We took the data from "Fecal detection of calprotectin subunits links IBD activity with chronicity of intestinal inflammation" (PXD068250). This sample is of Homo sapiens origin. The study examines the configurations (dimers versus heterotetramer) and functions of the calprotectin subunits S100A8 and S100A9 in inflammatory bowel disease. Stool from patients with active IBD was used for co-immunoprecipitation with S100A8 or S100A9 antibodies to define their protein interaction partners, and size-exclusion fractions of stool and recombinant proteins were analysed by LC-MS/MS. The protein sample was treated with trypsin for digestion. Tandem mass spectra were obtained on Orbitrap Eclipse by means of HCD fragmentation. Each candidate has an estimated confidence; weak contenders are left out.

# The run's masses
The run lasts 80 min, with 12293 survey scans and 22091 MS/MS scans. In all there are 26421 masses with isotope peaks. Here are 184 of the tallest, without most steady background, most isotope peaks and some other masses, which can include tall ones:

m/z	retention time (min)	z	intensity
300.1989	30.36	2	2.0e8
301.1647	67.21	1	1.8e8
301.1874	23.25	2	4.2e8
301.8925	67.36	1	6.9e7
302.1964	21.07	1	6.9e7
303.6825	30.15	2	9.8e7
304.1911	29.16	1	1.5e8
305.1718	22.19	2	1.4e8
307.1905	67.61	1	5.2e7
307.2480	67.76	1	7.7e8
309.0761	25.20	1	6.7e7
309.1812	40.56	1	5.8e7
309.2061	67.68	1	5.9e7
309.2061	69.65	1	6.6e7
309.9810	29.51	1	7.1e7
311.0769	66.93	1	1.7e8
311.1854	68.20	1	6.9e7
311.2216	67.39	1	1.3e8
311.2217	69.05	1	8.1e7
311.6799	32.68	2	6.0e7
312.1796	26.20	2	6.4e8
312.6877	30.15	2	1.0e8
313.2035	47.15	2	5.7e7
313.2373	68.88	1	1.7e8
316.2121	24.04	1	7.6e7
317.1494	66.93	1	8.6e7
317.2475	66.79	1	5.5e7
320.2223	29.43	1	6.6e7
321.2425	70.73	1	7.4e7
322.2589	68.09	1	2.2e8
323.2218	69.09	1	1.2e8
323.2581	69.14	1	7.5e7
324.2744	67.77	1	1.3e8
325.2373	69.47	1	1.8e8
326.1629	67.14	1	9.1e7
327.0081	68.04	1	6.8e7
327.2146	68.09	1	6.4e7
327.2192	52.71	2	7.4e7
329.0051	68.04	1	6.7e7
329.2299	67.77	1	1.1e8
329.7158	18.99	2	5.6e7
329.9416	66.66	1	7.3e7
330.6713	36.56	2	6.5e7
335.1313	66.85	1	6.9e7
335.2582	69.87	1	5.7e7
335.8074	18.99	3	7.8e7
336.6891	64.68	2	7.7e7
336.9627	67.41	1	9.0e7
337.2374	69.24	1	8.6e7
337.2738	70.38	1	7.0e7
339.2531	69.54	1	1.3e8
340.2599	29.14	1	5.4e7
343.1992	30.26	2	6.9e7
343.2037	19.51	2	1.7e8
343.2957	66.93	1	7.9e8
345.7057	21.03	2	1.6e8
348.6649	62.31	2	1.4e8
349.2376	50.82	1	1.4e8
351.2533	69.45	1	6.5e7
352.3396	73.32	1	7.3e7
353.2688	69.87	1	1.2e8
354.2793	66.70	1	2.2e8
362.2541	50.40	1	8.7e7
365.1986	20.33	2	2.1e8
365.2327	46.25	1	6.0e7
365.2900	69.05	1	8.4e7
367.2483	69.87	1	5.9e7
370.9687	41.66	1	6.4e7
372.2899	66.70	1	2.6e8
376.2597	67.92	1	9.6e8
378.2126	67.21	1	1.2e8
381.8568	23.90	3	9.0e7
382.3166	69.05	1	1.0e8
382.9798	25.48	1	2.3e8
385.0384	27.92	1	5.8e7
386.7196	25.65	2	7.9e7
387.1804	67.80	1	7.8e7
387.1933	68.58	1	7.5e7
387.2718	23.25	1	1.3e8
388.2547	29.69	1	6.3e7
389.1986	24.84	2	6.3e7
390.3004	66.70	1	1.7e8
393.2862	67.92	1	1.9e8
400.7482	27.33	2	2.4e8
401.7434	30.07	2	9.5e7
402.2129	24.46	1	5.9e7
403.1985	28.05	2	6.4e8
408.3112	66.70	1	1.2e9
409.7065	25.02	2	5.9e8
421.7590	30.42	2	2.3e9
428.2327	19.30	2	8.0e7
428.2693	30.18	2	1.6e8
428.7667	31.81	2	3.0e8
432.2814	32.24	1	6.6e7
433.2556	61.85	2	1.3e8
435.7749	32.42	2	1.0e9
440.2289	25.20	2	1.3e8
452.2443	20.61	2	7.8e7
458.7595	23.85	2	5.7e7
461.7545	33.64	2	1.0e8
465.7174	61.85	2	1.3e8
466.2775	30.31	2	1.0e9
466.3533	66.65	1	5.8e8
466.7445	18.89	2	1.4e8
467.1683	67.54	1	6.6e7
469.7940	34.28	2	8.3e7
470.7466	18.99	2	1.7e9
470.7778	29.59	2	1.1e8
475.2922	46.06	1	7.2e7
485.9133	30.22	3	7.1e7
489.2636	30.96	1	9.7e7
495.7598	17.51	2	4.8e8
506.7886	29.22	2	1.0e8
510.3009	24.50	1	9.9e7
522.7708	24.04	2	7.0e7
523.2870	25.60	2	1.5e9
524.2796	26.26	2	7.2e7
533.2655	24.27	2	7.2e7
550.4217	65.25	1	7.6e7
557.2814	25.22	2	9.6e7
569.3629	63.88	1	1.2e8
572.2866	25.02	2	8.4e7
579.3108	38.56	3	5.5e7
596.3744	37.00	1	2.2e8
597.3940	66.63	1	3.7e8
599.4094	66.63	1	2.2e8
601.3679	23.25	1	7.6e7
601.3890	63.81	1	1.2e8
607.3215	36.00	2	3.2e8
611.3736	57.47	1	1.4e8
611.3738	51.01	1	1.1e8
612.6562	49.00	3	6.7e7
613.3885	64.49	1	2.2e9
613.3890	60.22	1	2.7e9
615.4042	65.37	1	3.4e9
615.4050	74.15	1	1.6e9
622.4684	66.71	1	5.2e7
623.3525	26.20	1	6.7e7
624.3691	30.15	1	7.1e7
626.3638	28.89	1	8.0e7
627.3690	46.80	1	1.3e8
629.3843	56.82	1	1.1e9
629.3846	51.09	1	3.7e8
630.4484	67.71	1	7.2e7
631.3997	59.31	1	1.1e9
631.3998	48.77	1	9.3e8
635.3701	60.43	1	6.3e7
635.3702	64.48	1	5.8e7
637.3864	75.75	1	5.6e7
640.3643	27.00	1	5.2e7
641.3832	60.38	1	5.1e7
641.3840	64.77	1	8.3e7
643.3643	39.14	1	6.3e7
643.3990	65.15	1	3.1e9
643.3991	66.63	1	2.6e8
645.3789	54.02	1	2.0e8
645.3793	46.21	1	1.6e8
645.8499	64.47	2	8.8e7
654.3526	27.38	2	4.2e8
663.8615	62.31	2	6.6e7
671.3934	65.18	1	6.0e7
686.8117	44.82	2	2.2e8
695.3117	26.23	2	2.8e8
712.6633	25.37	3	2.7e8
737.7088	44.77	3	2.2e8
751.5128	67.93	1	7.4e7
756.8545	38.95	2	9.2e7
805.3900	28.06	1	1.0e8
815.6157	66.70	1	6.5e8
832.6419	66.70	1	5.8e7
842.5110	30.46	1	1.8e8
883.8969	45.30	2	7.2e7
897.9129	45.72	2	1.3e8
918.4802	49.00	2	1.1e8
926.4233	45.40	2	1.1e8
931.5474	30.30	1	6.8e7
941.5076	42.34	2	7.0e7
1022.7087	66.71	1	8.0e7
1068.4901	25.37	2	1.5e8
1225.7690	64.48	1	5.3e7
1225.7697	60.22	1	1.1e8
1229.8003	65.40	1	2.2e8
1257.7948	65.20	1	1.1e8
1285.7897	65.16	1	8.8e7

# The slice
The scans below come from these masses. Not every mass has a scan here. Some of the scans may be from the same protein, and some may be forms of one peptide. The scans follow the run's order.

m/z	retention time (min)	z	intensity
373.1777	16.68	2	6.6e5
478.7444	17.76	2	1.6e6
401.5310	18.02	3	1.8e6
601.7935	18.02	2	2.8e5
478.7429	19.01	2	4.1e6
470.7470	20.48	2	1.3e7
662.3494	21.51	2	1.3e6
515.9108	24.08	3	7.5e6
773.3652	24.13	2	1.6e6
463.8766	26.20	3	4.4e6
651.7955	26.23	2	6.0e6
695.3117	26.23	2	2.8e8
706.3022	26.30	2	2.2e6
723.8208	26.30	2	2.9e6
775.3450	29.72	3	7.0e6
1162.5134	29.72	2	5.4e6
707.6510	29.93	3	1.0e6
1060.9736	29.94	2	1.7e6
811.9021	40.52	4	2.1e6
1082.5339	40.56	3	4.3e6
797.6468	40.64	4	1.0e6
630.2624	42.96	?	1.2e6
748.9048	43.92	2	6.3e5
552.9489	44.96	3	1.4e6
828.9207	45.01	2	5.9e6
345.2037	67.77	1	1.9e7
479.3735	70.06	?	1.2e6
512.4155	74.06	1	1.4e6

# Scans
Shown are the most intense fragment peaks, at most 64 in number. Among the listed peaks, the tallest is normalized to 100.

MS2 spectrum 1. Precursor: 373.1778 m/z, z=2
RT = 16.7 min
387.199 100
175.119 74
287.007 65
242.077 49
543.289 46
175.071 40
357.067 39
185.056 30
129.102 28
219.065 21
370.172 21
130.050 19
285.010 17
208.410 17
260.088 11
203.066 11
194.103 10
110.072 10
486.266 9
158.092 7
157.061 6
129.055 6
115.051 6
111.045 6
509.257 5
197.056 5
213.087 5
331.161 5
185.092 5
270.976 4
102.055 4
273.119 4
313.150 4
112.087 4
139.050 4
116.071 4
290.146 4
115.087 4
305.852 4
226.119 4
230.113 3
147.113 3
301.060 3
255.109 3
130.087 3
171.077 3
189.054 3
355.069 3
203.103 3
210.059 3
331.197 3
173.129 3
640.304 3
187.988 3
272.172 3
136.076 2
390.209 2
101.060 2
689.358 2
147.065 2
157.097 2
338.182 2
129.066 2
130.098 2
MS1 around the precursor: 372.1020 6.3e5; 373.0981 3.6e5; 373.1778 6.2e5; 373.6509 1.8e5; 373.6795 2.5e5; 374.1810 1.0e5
Interpreted peaks:
112.087: immonium R-NH3
129.102: internal-GV-CO
157.097: internal-GV
158.092: y1-NH3
175.071: a2
175.119: y1
185.056: b2-H2O
185.092: internal-PD-CO
203.066: b2
213.087: internal-PD
242.077: b3-H2O
260.088: b3
273.119: y2-NH3
290.146: y2
370.172: y3-NH3
387.199: y3
486.266: y4
543.289: y5
Best hit: DSGVPDR
Match probability: 98%
From: Immunoglobulin kappa variable 2-30 (IGKV2-30, P06310) (or a close relative)

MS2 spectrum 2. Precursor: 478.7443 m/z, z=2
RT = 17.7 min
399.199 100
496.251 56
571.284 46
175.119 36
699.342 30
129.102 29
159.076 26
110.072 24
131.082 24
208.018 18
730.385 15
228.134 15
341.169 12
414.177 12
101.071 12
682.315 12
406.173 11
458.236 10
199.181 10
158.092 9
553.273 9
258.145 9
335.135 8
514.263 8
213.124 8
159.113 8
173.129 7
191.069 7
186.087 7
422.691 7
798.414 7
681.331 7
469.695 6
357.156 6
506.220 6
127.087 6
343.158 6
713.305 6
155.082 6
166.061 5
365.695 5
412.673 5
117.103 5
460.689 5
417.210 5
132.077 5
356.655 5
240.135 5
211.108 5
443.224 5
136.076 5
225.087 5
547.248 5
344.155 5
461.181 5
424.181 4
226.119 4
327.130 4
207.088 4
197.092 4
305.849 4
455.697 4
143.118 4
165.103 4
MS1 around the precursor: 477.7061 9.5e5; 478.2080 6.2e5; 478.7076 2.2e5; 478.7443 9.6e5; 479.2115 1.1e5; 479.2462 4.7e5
Interpreted peaks:
101.071: immonium Q
127.087: internal-GP-CO
131.082: a2
155.082: internal-GP
158.092: y1-NH3
159.076: b2
175.119: y1
186.087: internal-QG
211.108: internal-PP[Oxidation]
228.134: internal-VQ
240.135: b3-H2O
258.145: b3
341.169: y6-H2O 2+
399.199: y3-H2O
417.210: y3
443.224: b5
496.251: y4-H2O
514.263: y4
553.273: y5-H2O
571.284: y5
681.331: y6-H2O
682.315: y6-NH3
699.342: y6
798.414: y7
Best hit: SAVQGPP[Oxidation]ER
Match probability: 65%
Competing matches: SAVQGP[Oxidation]PER - 5%
The fragments leave the site open.
From: Immunoglobulin heavy constant alpha 1 (IGHA1, P01876) (or a close relative), if the peptide is right

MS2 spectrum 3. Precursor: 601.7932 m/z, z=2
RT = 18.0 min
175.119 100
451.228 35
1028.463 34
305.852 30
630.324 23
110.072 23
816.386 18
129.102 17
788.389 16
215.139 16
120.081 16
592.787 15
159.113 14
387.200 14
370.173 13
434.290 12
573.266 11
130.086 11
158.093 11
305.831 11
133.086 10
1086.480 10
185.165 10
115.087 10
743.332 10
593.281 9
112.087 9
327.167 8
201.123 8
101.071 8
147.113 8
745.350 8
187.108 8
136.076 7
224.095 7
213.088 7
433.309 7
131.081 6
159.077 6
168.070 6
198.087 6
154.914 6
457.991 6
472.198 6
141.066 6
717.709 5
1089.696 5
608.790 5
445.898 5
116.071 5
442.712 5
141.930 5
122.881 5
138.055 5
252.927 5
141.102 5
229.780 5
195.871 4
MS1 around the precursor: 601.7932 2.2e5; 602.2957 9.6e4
Interpreted peaks:
112.087: immonium R-NH3
158.093: y1-NH3
159.113: a2
175.119: y1
187.108: b2
213.088: internal-PD
370.173: y3-NH3
387.200: y3
442.712: y8-NH3 2+
451.228: y8 2+
573.266: b5
592.787: p-H2O 2+
593.281: p-NH3 2+
630.324: y6
745.350: y7
788.389: a8
816.386: b8
1028.463: b10
1086.480: y10-NH3
Best hit: VSN[Deamidated]RDSGVPDR
Match probability: 99%
From: Immunoglobulin kappa variable 2-30 (IGKV2-30, P06310)

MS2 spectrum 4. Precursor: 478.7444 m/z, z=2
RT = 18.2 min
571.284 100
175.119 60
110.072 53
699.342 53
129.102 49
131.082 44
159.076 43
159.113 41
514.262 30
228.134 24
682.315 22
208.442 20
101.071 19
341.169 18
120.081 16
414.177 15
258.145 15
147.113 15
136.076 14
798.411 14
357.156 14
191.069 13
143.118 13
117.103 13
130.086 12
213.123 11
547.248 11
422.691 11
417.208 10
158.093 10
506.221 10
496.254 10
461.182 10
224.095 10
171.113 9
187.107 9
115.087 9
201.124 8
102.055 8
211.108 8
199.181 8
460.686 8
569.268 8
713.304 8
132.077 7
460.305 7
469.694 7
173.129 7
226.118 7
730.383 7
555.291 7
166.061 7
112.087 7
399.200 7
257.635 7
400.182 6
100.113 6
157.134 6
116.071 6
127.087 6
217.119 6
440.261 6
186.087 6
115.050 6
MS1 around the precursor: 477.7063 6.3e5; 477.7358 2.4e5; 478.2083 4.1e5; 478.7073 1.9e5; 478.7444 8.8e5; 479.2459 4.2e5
Interpreted peaks:
101.071: immonium Q
102.055: immonium E
112.087: immonium R-NH3
131.082: a2
143.118: internal-AV-CO
158.093: y1-NH3
159.076: b2
171.113: internal-AV
175.119: y1
186.087: internal-QG
211.108: internal-PP[Oxidation]
228.134: internal-VQ
257.635: y4 2+
258.145: b3
341.169: y6-H2O 2+
399.200: y3-H2O
400.182: y3-NH3
417.208: y3
496.254: y4-H2O
514.262: y4
571.284: y5
682.315: y6-NH3
699.342: y6
798.411: y7
Best hit: SAVQGPP[Oxidation]ER
Match probability: 70%
From: Immunoglobulin heavy constant alpha 1 (IGHA1, P01876) (or a close relative), if the peptide is right

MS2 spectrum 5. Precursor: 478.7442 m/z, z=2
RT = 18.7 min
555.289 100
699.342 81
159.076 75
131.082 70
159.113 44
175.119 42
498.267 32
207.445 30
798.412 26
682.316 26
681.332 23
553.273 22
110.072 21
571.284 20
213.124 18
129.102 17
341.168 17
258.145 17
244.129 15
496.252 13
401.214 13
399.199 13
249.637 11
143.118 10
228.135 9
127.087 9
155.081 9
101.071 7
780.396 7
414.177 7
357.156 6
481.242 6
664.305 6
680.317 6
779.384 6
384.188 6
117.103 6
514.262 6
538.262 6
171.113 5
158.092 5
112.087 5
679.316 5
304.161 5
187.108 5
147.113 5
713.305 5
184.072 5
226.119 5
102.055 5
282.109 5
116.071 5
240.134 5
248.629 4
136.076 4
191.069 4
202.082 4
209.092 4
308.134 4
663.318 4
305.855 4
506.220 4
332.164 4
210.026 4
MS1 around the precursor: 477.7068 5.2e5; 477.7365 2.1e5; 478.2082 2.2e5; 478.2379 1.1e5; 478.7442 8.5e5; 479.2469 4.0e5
Interpreted peaks:
101.071: immonium Q
102.055: immonium E
112.087: immonium R-NH3
131.082: a2
143.118: internal-AV-CO
158.092: y1-NH3
159.076: b2
171.113: internal-AV
175.119: y1
228.135: internal-VQ
240.134: b3-H2O
248.629: y4-H2O 2+
258.145: b3
304.161: y2
341.168: y6-H2O 2+
384.188: y3-NH3
401.214: y3
496.252: y4-H2O
514.262: y4
538.262: b6-H2O
553.273: y5-H2O
571.284: y5
681.332: y6-H2O
682.316: y6-NH3
699.342: y6
780.396: y7-H2O
798.412: y7
Best hit: SAVQGP[Oxidation]PER
Match probability: 40%
From: Immunoglobulin heavy constant alpha 1 (IGHA1, P01876) (or a close relative), if the peptide is right

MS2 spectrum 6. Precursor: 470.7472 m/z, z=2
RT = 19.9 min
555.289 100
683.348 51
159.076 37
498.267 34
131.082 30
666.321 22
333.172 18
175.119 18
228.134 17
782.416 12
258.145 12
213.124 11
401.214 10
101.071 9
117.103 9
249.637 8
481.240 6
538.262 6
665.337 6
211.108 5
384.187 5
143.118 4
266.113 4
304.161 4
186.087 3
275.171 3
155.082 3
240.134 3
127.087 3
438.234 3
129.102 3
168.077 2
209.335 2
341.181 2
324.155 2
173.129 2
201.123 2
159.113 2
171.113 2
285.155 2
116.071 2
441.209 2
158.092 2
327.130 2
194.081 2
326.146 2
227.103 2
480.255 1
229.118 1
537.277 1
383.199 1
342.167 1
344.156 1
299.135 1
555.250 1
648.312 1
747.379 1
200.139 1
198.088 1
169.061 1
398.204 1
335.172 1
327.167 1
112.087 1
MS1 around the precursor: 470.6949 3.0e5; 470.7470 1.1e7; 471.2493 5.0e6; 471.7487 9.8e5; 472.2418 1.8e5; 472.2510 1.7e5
Interpreted peaks:
101.071: immonium Q
112.087: immonium R-NH3
127.087: internal-GP-CO
131.082: a2
143.118: internal-AV-CO
155.082: internal-GP
158.092: y1-NH3
159.076: b2
171.113: internal-AV
175.119: y1
186.087: internal-QG
200.139: internal-VQ-CO
227.103: internal-PE
228.134: internal-VQ
240.134: b3-H2O
249.637: y4 2+
258.145: b3
285.155: internal-VQG
304.161: y2
324.155: internal-PPE
333.172: y6-H2O 2+
384.187: y3-NH3
401.214: y3
480.255: y4-H2O
481.240: y4-NH3
498.267: y4
537.277: y5-H2O
538.262: y5-NH3
555.289: y5
665.337: y6-H2O
666.321: y6-NH3
683.348: y6
782.416: y7
Best hit: SAVQGPPER
Match probability: 99%
From: Immunoglobulin heavy constant alpha 1 (IGHA1, P01876) (or a close relative)

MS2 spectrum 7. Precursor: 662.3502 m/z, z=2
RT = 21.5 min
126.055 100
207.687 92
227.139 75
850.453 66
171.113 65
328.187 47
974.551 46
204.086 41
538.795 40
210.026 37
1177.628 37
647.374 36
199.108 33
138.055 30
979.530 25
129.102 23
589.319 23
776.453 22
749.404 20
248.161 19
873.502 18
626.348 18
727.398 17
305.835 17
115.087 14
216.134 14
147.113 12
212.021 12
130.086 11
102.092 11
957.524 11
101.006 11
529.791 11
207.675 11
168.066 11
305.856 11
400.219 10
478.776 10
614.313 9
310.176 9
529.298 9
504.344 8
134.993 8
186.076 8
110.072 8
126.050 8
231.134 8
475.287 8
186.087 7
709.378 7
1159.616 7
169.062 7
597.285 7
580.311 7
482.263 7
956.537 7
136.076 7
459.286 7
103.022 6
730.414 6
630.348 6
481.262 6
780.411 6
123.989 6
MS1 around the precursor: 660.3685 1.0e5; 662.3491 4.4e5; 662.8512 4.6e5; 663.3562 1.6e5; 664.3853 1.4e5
Interpreted peaks: -
Best hit: no peptide assigned

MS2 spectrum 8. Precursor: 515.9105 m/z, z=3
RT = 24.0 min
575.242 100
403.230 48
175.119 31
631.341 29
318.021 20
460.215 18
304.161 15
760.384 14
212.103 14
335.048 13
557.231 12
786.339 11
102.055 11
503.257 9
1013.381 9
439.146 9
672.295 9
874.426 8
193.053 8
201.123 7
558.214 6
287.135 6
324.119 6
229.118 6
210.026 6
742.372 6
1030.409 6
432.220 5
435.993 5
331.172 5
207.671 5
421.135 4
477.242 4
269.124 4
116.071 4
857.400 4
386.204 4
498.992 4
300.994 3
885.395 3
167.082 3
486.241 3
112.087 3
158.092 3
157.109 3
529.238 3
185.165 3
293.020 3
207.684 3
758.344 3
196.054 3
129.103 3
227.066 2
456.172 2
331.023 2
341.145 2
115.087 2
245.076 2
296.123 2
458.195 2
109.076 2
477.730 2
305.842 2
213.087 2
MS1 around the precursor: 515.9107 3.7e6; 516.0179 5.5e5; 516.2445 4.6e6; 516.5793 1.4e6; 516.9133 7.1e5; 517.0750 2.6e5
Interpreted peaks:
102.055: immonium E
112.087: immonium R-NH3
157.109: y1-H2O
158.092: y1-NH3
175.119: y1
201.123: internal-DI-CO
212.103: internal-PN
213.087: internal-DP
227.066: internal-ED-H2O
229.118: internal-DI
245.076: internal-ED
287.135: y2-NH3
304.161: y2
331.172: b3
341.145: internal-PNE
386.204: y3-NH3
403.230: y3
432.220: a4
456.172: internal-EDPN
458.195: b8 2+
460.215: b4
477.242: y8-H2O 2+
477.730: y8-NH3 2+
486.241: y8 2+
557.231: b5-H2O
558.214: b5-NH3
575.242: b5
631.341: y5
672.295: b6
742.372: y6-H2O
758.344: a7
760.384: y6
786.339: b7
857.400: y7-NH3
874.426: y7
1013.381: b9-NH3
1030.409: b9
Best hit: RSSEDPNEDIVER
Match probability: 99%
From: Immunoglobulin J chain (JCHAIN, P01591)

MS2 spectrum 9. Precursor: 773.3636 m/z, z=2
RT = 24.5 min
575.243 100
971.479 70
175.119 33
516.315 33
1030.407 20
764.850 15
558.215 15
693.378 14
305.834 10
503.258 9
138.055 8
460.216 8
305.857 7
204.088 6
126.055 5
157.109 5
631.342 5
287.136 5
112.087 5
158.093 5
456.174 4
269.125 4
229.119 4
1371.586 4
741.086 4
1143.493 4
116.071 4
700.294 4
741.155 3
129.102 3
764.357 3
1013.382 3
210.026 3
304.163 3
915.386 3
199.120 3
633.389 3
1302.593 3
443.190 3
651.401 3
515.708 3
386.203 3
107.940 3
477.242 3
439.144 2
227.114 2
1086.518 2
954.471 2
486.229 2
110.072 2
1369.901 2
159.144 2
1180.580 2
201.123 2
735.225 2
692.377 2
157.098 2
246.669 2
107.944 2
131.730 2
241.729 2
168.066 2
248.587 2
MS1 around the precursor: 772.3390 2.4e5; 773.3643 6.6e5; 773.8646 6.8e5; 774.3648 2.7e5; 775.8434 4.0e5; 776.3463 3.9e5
Same neutral mass as scan 8, at another charge. Shared peaks include that scan's b4, b5, b9, y1, y2 and y5.
Interpreted peaks:
112.087: immonium R-NH3
157.109: y1-H2O
158.093: y1-NH3
175.119: y1
201.123: internal-DI-CO
227.114: b2-NH3
229.119: internal-DI
287.136: y2-NH3
304.163: y2
386.203: y3-NH3
443.190: b4-NH3
456.174: internal-EDPN
460.216: b4
477.242: y8-H2O 2+
515.708: b9 2+
516.315: y4
558.215: b5-NH3
575.243: b5
631.342: y5
764.357: p-H2O 2+
764.850: p-NH3 2+
915.386: b8
971.479: y8
1013.382: b9-NH3
1030.407: b9
1143.493: b10
1302.593: y11
Best hit: RSSEDPNEDIVER
Match probability: 99%
From: Immunoglobulin J chain (JCHAIN, P01591)

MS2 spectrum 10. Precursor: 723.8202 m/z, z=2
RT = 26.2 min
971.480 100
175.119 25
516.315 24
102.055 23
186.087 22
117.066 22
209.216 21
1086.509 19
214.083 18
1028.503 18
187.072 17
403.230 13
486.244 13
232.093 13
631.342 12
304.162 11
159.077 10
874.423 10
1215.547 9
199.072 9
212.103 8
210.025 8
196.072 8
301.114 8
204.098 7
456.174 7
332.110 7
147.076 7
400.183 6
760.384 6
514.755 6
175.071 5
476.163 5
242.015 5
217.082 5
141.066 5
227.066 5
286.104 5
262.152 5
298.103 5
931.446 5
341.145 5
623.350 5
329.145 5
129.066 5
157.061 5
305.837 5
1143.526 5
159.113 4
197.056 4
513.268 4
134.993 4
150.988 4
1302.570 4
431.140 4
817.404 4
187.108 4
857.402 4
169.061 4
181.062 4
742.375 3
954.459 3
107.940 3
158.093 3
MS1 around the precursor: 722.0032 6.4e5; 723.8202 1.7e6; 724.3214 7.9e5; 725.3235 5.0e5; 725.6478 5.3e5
Against scan 8, this peptide measures about 99.08 Da lighter. Shared peaks include scan 8's y1, y2, y3, y5, y6, y7 and y8 2+. Shifted by that mass: scan 8's b3 to 232.093 (b2 here), b5 to 476.163 (b4 here).
Interpreted peaks:
102.055: immonium E
117.066: a1
158.093: y1-NH3
175.119: y1
199.072: internal-SE-H2O
204.098: a2
212.103: internal-PN
214.083: b2-H2O
217.082: internal-SE
232.093: b2
304.162: y2
332.110: internal-SED
341.145: internal-PNE
403.230: y3
456.174: internal-EDPN
476.163: b4
486.244: y8 2+
516.315: y4
631.342: y5
742.375: y6-H2O
760.384: y6
857.402: y7-NH3
874.423: y7
954.459: y8-NH3
971.480: y8
1086.509: y9
1215.547: y10
Best hit: [Carbamidomethyl]-SSEDPNEDIVER
Match probability: 70%
From: Immunoglobulin J chain (JCHAIN, P01591), if the peptide is right

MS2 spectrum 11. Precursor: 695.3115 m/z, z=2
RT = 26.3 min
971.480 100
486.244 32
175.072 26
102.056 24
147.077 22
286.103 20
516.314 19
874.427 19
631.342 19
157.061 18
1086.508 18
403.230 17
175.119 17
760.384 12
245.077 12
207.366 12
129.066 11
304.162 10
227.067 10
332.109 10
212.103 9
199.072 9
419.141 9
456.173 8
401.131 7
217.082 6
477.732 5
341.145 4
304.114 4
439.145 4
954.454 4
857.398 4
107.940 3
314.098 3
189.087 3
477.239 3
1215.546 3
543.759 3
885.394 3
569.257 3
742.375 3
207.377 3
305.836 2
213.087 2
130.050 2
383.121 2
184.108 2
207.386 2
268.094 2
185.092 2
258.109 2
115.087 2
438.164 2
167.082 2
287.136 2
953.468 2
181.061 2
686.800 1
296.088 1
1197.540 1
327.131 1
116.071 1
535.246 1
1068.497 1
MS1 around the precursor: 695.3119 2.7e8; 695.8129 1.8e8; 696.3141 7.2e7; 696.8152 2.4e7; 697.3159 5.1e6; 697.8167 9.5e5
Compared with scan 8, the neutral mass is about 156.10 Da lighter. Recurring here: scan 8's y1, y2, y3, y5, y6, y7 and y8 2+. Shifted by that mass: scan 8's b3 to 175.072 (b2 here), b4 to 304.114 (b3 here), b5 to 419.141 (b4 here).
Interpreted peaks:
102.056: immonium E
147.077: a2
157.061: b2-H2O
175.072: b2
175.119: y1
184.108: internal-PN-CO
185.092: internal-DP-CO
189.087: internal-SE-CO
199.072: internal-SE-H2O
212.103: internal-PN
213.087: internal-DP
217.082: internal-SE
227.067: internal-ED-H2O
245.077: internal-ED
286.103: b3-H2O
287.136: y2-NH3
304.114: b3
304.162: y2
314.098: internal-SED-H2O
327.131: internal-DPN
332.109: internal-SED
341.145: internal-PNE
401.131: b4-H2O
403.230: y3
419.141: b4
456.173: internal-EDPN
477.239: y8-H2O 2+
477.732: y8-NH3 2+
486.244: y8 2+
516.314: y4
535.246: y9-NH3 2+
543.759: y9 2+
569.257: internal-PNEDI
631.342: y5
686.800: p-NH3 2+
742.375: y6-H2O
760.384: y6
857.398: y7-NH3
874.427: y7
953.468: y8-H2O
954.454: y8-NH3
971.480: y8
1068.497: y9-H2O
1086.508: y9
1197.540: y10-H2O
1215.546: y10
Best hit: SSEDPNEDIVER
Match probability: 99%
From: Immunoglobulin J chain (JCHAIN, P01591)

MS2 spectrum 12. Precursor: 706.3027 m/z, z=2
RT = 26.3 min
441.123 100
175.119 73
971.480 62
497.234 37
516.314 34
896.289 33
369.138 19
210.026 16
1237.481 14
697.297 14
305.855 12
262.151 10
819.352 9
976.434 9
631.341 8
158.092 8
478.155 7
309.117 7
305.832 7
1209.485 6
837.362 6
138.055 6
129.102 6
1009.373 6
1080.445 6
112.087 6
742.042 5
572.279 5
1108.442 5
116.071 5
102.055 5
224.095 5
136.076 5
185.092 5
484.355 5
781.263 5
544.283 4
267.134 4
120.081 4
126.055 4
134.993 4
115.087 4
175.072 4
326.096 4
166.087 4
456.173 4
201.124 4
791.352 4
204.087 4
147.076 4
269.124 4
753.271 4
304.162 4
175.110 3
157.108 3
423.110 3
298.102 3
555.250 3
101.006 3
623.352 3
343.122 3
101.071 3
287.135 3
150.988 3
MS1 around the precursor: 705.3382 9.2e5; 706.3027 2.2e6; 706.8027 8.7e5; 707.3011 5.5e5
Against scan 11, this peptide measures about 21.98 Da heavier. The peaks in common include scan 11's b2, y1, y2, y4, y5 and y8. Shifted by that mass: scan 11's b3 to 326.096, b4 to 441.123.
Interpreted peaks:
102.055: immonium E
112.087: immonium R-NH3
147.076: a2
157.108: y1-H2O
158.092: y1-NH3
175.072: b2
175.119: y1
287.135: y2-NH3
298.102: a3
304.162: y2
326.096: b3
423.110: b4-H2O
441.123: b4
456.173: internal-DPNE
478.155: internal-E[Cation:Na]DPN
516.314: y4
631.341: y5
697.297: p-H2O 2+
753.271: a7
781.263: b7
896.289: b8
971.480: y8
1009.373: b9
1080.445: a10
1108.442: b10
1209.485: a11
1237.481: b11
Best hit: SSEDPNEDIVER and a sodium ion in place of a proton (+21.982 Da), position not fixed by the fragments
Match probability: 90%
From: Immunoglobulin J chain (JCHAIN, P01591)

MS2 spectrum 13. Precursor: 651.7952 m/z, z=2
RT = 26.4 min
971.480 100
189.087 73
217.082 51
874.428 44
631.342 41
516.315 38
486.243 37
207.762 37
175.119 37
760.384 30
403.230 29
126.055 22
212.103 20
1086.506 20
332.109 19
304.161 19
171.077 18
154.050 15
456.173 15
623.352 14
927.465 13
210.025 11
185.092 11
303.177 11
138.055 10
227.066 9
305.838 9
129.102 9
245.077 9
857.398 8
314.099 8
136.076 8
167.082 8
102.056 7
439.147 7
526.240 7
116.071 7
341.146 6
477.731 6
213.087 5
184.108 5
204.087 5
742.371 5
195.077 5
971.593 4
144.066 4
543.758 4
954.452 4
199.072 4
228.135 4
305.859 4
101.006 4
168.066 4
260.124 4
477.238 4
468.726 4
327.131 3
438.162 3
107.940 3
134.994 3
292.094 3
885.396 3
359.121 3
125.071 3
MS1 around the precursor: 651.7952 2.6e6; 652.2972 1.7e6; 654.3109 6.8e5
Relative to scan 11, the neutral mass is about 87.03 Da lighter. The two peak together, so the shorter may have broken off the longer in the ion source. Shared peaks include that scan's y4, y5, y6, y7, y8, y8 2+, y9 and y9 2+. Shifted by that mass: scan 11's b3 to 217.082 (b2 here), b4 to 332.109 (b3 here).
Interpreted peaks:
102.056: immonium E
175.119: y1
184.108: internal-PN-CO
185.092: internal-DP-CO
189.087: a2
199.072: b2-H2O
212.103: internal-PN
213.087: internal-DP
217.082: b2
227.066: internal-ED-H2O
245.077: internal-ED
304.161: y2
314.099: b3-H2O
327.131: internal-DPN
332.109: b3
341.146: internal-PNE
359.121: internal-NED
403.230: y3
456.173: internal-EDPN
477.238: y8-H2O 2+
477.731: y8-NH3 2+
486.243: y8 2+
516.315: y4
543.758: y9 2+
631.342: y5
742.371: y6-H2O
760.384: y6
857.398: y7-NH3
874.428: y7
954.452: y8-NH3
971.480: y8
1086.506: y9
Best hit: SEDPNEDIVER
Match probability: 99%
From: Immunoglobulin J chain (JCHAIN, P01591)

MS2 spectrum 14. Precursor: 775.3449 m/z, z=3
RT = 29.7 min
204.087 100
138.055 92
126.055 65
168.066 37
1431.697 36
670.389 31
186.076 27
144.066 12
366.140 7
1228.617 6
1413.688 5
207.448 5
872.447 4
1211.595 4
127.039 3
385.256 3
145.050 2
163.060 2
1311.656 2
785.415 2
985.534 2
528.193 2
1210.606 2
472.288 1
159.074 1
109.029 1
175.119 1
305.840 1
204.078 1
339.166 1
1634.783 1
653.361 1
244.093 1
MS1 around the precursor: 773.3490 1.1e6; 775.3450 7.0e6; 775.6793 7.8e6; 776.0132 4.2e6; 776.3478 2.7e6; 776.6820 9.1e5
Interpreted peaks:
138.055: ox HexNAc fragment
144.066: ox HexNAc fragment
168.066: ox HexNAc-2H2O
175.119: y1
186.076: ox HexNAc-H2O
204.087: ox HexNAc
244.093: b2
339.166: b3-H2O
366.140: ox HexHexNAc
385.256: y3
472.288: y4
528.193: ox Hex2HexNAc
653.361: y6-NH3
670.389: y6
785.415: y7
872.447: y8
985.534: y9
1228.617: Y0
1431.697: Y1
1634.783: Y2
Best hit: EN[Glycan:HexNAc3Hex3]ISDPTSPLR
Match probability: 90%
From: Immunoglobulin J chain (JCHAIN, P01591)

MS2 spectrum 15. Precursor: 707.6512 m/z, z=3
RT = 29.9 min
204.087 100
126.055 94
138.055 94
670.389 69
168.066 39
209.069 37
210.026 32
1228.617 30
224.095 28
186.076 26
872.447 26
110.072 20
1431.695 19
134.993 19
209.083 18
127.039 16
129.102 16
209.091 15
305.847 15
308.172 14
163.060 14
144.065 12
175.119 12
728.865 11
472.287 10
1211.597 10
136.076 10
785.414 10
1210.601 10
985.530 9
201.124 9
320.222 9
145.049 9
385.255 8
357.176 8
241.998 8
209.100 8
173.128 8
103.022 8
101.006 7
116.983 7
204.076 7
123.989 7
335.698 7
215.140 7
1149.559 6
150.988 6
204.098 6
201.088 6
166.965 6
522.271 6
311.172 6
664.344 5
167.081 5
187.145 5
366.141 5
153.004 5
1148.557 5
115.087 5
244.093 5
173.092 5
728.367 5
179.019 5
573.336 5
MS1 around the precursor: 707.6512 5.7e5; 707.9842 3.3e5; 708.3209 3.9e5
Interpreted peaks:
138.055: ox HexNAc fragment
144.065: ox HexNAc fragment
168.066: ox HexNAc-2H2O
173.128: internal-IS-CO
175.119: y1
186.076: ox HexNAc-H2O
201.124: internal-IS
204.087: ox HexNAc
244.093: b2
335.698: y6 2+
357.176: b3
366.141: ox HexHexNAc
385.255: y3
472.287: y4
573.336: y5
670.389: y6
785.414: y7
872.447: y8
985.530: y9
1228.617: Y0
1431.695: Y1
Best hit: EN[Glycan:HexNAc2Hex3]ISDPTSPLR
Match probability: 90%
From: Immunoglobulin J chain (JCHAIN, P01591)

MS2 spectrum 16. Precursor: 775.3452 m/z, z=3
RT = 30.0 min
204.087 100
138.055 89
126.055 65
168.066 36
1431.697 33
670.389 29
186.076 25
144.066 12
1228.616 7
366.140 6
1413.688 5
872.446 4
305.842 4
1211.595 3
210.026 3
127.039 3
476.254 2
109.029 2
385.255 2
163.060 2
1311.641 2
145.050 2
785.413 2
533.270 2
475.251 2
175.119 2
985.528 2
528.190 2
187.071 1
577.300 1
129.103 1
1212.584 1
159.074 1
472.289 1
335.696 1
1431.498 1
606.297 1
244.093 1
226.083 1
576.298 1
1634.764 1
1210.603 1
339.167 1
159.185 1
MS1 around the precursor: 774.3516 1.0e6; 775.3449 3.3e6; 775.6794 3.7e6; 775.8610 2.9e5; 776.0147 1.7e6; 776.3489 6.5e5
Interpreted peaks:
138.055: ox HexNAc fragment
144.066: ox HexNAc fragment
168.066: ox HexNAc-2H2O
175.119: y1
186.076: ox HexNAc-H2O
204.087: ox HexNAc
226.083: b2-H2O
244.093: b2
335.696: y6 2+
339.167: b3-H2O
366.140: ox HexHexNAc
385.255: y3
472.289: y4
528.190: ox Hex2HexNAc
670.389: y6
785.413: y7
872.446: y8
985.528: y9
1228.616: Y0
1431.697: Y1
1634.764: Y2
Best hit: EN[Glycan:HexNAc3Hex3]ISDPTSPLR
Match probability: 90%
From: Immunoglobulin J chain (JCHAIN, P01591)

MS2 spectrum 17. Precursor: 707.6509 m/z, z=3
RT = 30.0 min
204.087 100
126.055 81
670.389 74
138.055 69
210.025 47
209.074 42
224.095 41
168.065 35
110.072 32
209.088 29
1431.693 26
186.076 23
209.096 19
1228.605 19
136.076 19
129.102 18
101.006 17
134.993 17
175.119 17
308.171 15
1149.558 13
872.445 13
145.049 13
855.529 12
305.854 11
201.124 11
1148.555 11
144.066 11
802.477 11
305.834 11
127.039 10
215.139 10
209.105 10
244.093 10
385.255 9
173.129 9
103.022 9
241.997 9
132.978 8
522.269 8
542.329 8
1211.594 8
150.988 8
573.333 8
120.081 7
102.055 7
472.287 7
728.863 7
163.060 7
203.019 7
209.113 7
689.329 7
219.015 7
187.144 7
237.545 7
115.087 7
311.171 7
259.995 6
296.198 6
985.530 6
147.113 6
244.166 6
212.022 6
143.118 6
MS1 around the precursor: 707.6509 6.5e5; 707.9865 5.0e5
Interpreted peaks:
102.055: a1
138.055: ox HexNAc fragment
144.066: ox HexNAc fragment
168.065: ox HexNAc-2H2O
175.119: y1
186.076: ox HexNAc-H2O
204.087: ox HexNAc
244.093: b2
385.255: y3
472.287: y4
573.333: y5
670.389: y6
872.445: y8
985.530: y9
1228.605: Y0
1431.693: Y1
Best hit: EN[Glycan:HexNAc2Hex3]ISDPTSPLR
Match probability: 90%
From: Immunoglobulin J chain (JCHAIN, P01591)

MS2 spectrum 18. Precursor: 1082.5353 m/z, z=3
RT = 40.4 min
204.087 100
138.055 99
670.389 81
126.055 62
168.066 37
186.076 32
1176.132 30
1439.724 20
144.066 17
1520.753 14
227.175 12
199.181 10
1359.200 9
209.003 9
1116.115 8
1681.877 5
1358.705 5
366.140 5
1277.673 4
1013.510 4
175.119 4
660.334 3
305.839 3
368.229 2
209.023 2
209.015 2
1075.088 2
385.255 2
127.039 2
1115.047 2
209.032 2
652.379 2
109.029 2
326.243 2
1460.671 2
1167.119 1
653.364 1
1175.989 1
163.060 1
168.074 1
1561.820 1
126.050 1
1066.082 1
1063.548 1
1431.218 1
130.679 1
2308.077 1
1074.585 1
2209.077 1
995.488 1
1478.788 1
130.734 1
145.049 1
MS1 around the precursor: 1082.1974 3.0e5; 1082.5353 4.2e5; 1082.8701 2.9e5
Interpreted peaks:
138.055: ox HexNAc fragment
144.066: ox HexNAc fragment
168.066: ox HexNAc-2H2O
175.119: y1
186.076: ox HexNAc-H2O
199.181: a2
204.087: ox HexNAc
227.175: b2
326.243: b3
366.140: ox HexHexNAc
368.229: y3-NH3
385.255: y3
652.379: y6-H2O
653.364: y6-NH3
670.389: y6
1074.585: Y0 2+
1075.088: Y0 2+ isotope
1176.132: Y1 2+
1277.673: Y2 2+
1358.705: Y3 2+
1359.200: Y3 2+ isotope
1439.724: Y4 2+
1478.788: b13
1520.753: Y5 2+
Best hit: IIVPLNNREN[Glycan:HexNAc3Hex3]ISDPTSPLR with an M+2 precursor
Match probability: 90%
From: Immunoglobulin J chain (JCHAIN, P01591)

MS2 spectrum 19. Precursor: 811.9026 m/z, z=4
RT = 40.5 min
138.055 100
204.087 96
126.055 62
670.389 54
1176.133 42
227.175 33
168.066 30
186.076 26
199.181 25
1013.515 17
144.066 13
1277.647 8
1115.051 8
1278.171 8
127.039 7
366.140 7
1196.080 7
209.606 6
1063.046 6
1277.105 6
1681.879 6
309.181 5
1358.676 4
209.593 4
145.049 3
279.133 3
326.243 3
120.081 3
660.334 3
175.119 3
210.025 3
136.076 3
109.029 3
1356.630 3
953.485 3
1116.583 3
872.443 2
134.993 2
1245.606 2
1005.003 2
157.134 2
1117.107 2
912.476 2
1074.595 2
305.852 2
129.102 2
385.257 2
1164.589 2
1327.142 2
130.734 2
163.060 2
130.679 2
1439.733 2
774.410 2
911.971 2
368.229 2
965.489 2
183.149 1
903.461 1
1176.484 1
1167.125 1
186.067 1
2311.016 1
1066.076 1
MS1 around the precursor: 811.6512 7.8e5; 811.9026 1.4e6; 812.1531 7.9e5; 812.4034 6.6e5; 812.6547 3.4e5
Interpreted peaks:
138.055: ox HexNAc fragment
144.066: ox HexNAc fragment
168.066: ox HexNAc-2H2O
175.119: y1
186.076: ox HexNAc-H2O
199.181: a2
204.087: ox HexNAc
227.175: b2
326.243: b3
366.140: ox HexHexNAc
368.229: y3-NH3
385.257: y3
670.389: y6
872.443: y8
903.461: y16-NH3 2+
911.971: y16 2+
912.476: y16 2+ isotope
1074.595: Y0 2+
1176.133: Y1 2+
1439.733: Y4 2+
Best hit: IIVPLNNREN[Glycan:HexNAc3Hex3]ISDPTSPLR with an M+1 precursor
Match probability: 90%
From: Immunoglobulin J chain (JCHAIN, P01591)

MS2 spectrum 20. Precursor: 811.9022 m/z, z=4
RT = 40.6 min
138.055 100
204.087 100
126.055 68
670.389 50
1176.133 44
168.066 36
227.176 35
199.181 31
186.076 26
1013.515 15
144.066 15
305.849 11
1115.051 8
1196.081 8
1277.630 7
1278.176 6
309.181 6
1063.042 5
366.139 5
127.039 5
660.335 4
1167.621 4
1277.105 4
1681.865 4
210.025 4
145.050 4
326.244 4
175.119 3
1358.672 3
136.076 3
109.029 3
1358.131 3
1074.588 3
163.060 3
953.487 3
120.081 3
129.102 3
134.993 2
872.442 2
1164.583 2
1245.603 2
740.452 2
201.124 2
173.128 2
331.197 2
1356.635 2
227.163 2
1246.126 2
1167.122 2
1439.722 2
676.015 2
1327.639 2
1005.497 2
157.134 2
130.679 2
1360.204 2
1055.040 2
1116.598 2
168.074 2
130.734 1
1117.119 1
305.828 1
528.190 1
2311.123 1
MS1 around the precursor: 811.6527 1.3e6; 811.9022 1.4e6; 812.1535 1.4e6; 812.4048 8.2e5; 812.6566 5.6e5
Interpreted peaks:
138.055: ox HexNAc fragment
144.066: ox HexNAc fragment
168.066: ox HexNAc-2H2O
173.128: internal-IS-CO
175.119: y1
186.076: ox HexNAc-H2O
199.181: a2
201.124: internal-IS
204.087: ox HexNAc
227.176: b2
326.244: b3
366.139: ox HexHexNAc
528.190: ox Hex2HexNAc
670.389: y6
872.442: y8
1074.588: Y0 2+
1176.133: Y1 2+
1439.722: Y4 2+
Best hit: IIVPLNNREN[Glycan:HexNAc3Hex3]ISDPTSPLR with an M+1 precursor
Match probability: 90%
From: Immunoglobulin J chain (JCHAIN, P01591)

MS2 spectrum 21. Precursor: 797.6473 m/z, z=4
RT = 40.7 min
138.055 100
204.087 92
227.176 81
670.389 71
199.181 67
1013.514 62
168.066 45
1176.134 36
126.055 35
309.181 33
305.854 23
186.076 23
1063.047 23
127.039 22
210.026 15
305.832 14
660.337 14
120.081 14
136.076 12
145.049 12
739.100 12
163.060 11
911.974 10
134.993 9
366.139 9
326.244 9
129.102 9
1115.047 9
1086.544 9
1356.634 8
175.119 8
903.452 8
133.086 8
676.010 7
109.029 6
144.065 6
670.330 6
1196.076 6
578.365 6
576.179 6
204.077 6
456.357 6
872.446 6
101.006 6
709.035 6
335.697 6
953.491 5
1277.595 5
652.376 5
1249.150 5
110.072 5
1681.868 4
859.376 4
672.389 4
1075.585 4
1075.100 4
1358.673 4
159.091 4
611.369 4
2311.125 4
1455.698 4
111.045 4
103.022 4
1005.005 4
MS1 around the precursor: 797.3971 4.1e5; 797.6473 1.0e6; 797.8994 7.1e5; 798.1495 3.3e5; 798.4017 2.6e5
Interpreted peaks: -
Best hit: unknown

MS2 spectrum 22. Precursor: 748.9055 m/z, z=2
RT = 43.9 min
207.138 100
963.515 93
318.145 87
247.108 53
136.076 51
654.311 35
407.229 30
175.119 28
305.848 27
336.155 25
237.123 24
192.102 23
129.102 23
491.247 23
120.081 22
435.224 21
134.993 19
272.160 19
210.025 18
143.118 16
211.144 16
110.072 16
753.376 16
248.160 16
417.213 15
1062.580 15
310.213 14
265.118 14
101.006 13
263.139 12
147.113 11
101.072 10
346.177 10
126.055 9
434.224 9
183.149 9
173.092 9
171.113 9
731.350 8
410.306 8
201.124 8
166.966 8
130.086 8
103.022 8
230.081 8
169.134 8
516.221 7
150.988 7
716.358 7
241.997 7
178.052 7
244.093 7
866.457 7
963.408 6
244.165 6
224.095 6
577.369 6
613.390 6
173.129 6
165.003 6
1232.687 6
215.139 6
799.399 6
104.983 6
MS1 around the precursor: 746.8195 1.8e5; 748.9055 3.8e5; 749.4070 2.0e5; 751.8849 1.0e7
Interpreted peaks:
129.102: y1-H2O
130.086: y1-NH3
136.076: immonium Y
143.118: internal-AV-CO
147.113: y1
171.113: internal-AV
173.092: internal-TA
183.149: internal-PL-CO
211.144: internal-PL
237.123: a2
244.093: internal-GGE
247.108: b2-H2O
248.160: y2
263.139: internal-VY
265.118: b2
272.160: internal-TAV
310.213: internal-VPL
318.145: b3-H2O
336.155: b3
407.229: a4
417.213: b4-H2O
434.224: y4
435.224: b4
491.247: y5
654.311: y6
753.376: y7
866.457: y8
963.515: y9
1062.580: y10
1232.687: y12
Best hit: YTAVVPLVYGGETK
Match probability: 99%
From: Immunoglobulin J chain (JCHAIN, P01591)

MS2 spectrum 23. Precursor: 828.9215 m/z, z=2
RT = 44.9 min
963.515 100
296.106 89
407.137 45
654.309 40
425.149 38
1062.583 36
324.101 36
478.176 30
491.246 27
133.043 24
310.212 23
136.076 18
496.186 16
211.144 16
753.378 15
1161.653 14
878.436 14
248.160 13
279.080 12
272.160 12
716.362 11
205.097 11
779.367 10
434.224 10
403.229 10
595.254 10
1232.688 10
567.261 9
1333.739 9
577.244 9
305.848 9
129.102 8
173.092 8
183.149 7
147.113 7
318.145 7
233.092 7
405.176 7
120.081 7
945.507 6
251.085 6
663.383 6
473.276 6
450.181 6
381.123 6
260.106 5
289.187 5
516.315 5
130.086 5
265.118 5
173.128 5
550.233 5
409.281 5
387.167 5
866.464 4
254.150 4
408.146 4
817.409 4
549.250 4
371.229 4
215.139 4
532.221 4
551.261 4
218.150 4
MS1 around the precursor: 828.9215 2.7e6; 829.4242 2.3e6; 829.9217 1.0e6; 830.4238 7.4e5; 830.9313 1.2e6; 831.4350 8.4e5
Against scan 22, this peptide measures about 160.03 Da heavier. The peaks in common include scan 22's y4, y5, y6, y7, y8, y9, y10 and y12. Moved by the same mass: that scan's b2 to 425.149 (b3 here), b3 to 496.186 (b4 here), b4 to 595.254 (b5 here).
Interpreted peaks:
129.102: y1-H2O
130.086: y1-NH3
133.043: a1
136.076: immonium Y
147.113: y1
173.092: internal-TA
183.149: internal-PL-CO
211.144: internal-PL
248.160: y2
254.150: internal-TAV-H2O
265.118: internal-YT
272.160: internal-TAV
296.106: a2
310.212: internal-VPL
324.101: b2
371.229: internal-TAVV
407.137: b3-H2O
409.281: internal-VVPL
425.149: b3
434.224: y4
473.276: internal-PLVY
478.176: b4-H2O
491.246: y5
496.186: b4
567.261: a5
577.244: b5-H2O
595.254: b5
654.309: y6
753.378: y7
866.464: y8
945.507: y9-H2O
963.515: y9
1062.583: y10
1161.653: y11
1232.688: y12
1333.739: y13
Best hit: C[Carbamidomethyl]YTAVVPLVYGGETK
Match probability: 99%
From: Immunoglobulin J chain (JCHAIN, P01591)

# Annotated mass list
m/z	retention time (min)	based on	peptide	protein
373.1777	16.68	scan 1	DSGVPDR	IGKV2-30 (or a close relative)
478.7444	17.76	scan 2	SAVQGPP[Oxidation]ER (uncertain)	IGHA1 (or a close relative), if the peptide is right
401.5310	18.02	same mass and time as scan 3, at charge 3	VSN[Deamidated]RDSGVPDR	IGKV2-30
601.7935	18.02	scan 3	VSN[Deamidated]RDSGVPDR	IGKV2-30
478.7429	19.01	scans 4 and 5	SAVQGPP[Oxidation]ER (uncertain)	IGHA1 (or a close relative), if the peptide is right
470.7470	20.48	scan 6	SAVQGPPER	IGHA1 (or a close relative)
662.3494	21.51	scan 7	unlabelled	-
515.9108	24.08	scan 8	RSSEDPNEDIVER	JCHAIN
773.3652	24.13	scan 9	RSSEDPNEDIVER	JCHAIN
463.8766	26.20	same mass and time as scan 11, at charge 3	SSEDPNEDIVER	JCHAIN
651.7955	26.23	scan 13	SEDPNEDIVER	JCHAIN
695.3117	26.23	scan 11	SSEDPNEDIVER	JCHAIN
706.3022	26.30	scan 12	SSEDPNEDIVER and a sodium ion in place of a proton (+21.982 Da), position not fixed by the fragments	JCHAIN
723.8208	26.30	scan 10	[Carbamidomethyl]-SSEDPNEDIVER (uncertain)	JCHAIN, if the peptide is right
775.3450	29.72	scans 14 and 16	EN[Glycan:HexNAc3Hex3]ISDPTSPLR	JCHAIN
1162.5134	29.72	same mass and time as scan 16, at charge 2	EN[Glycan:HexNAc3Hex3]ISDPTSPLR	JCHAIN
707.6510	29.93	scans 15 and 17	EN[Glycan:HexNAc2Hex3]ISDPTSPLR	JCHAIN
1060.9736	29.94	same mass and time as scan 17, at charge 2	EN[Glycan:HexNAc2Hex3]ISDPTSPLR	JCHAIN
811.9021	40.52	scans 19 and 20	IIVPLNNREN[Glycan:HexNAc3Hex3]ISDPTSPLR with an M+1 precursor	JCHAIN
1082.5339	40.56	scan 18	IIVPLNNREN[Glycan:HexNAc3Hex3]ISDPTSPLR with an M+2 precursor	JCHAIN
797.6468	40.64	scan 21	unlabelled	-
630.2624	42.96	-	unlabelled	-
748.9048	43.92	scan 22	YTAVVPLVYGGETK	JCHAIN
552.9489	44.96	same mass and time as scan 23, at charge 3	C[Carbamidomethyl]YTAVVPLVYGGETK	JCHAIN
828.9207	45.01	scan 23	C[Carbamidomethyl]YTAVVPLVYGGETK	JCHAIN
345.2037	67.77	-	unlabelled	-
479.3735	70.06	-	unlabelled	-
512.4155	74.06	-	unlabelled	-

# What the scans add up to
- Scans 1 and 3: 2 peptides of Immunoglobulin kappa variable 2-30 (IGKV2-30, P06310). These scans cover residues 76-86 of its 120 residues. 1 of the peptides could also come from a close relative.
- Scans 8, 9, 11, 12, 13, 14, 15, 16, 17, 18, 19, 20, 22 and 23: 7 peptides of Immunoglobulin J chain (JCHAIN, P01591). These scans cover residues 46-58, 62-80 and 131-145 of its 159 residues. Scan 10 may belong here too.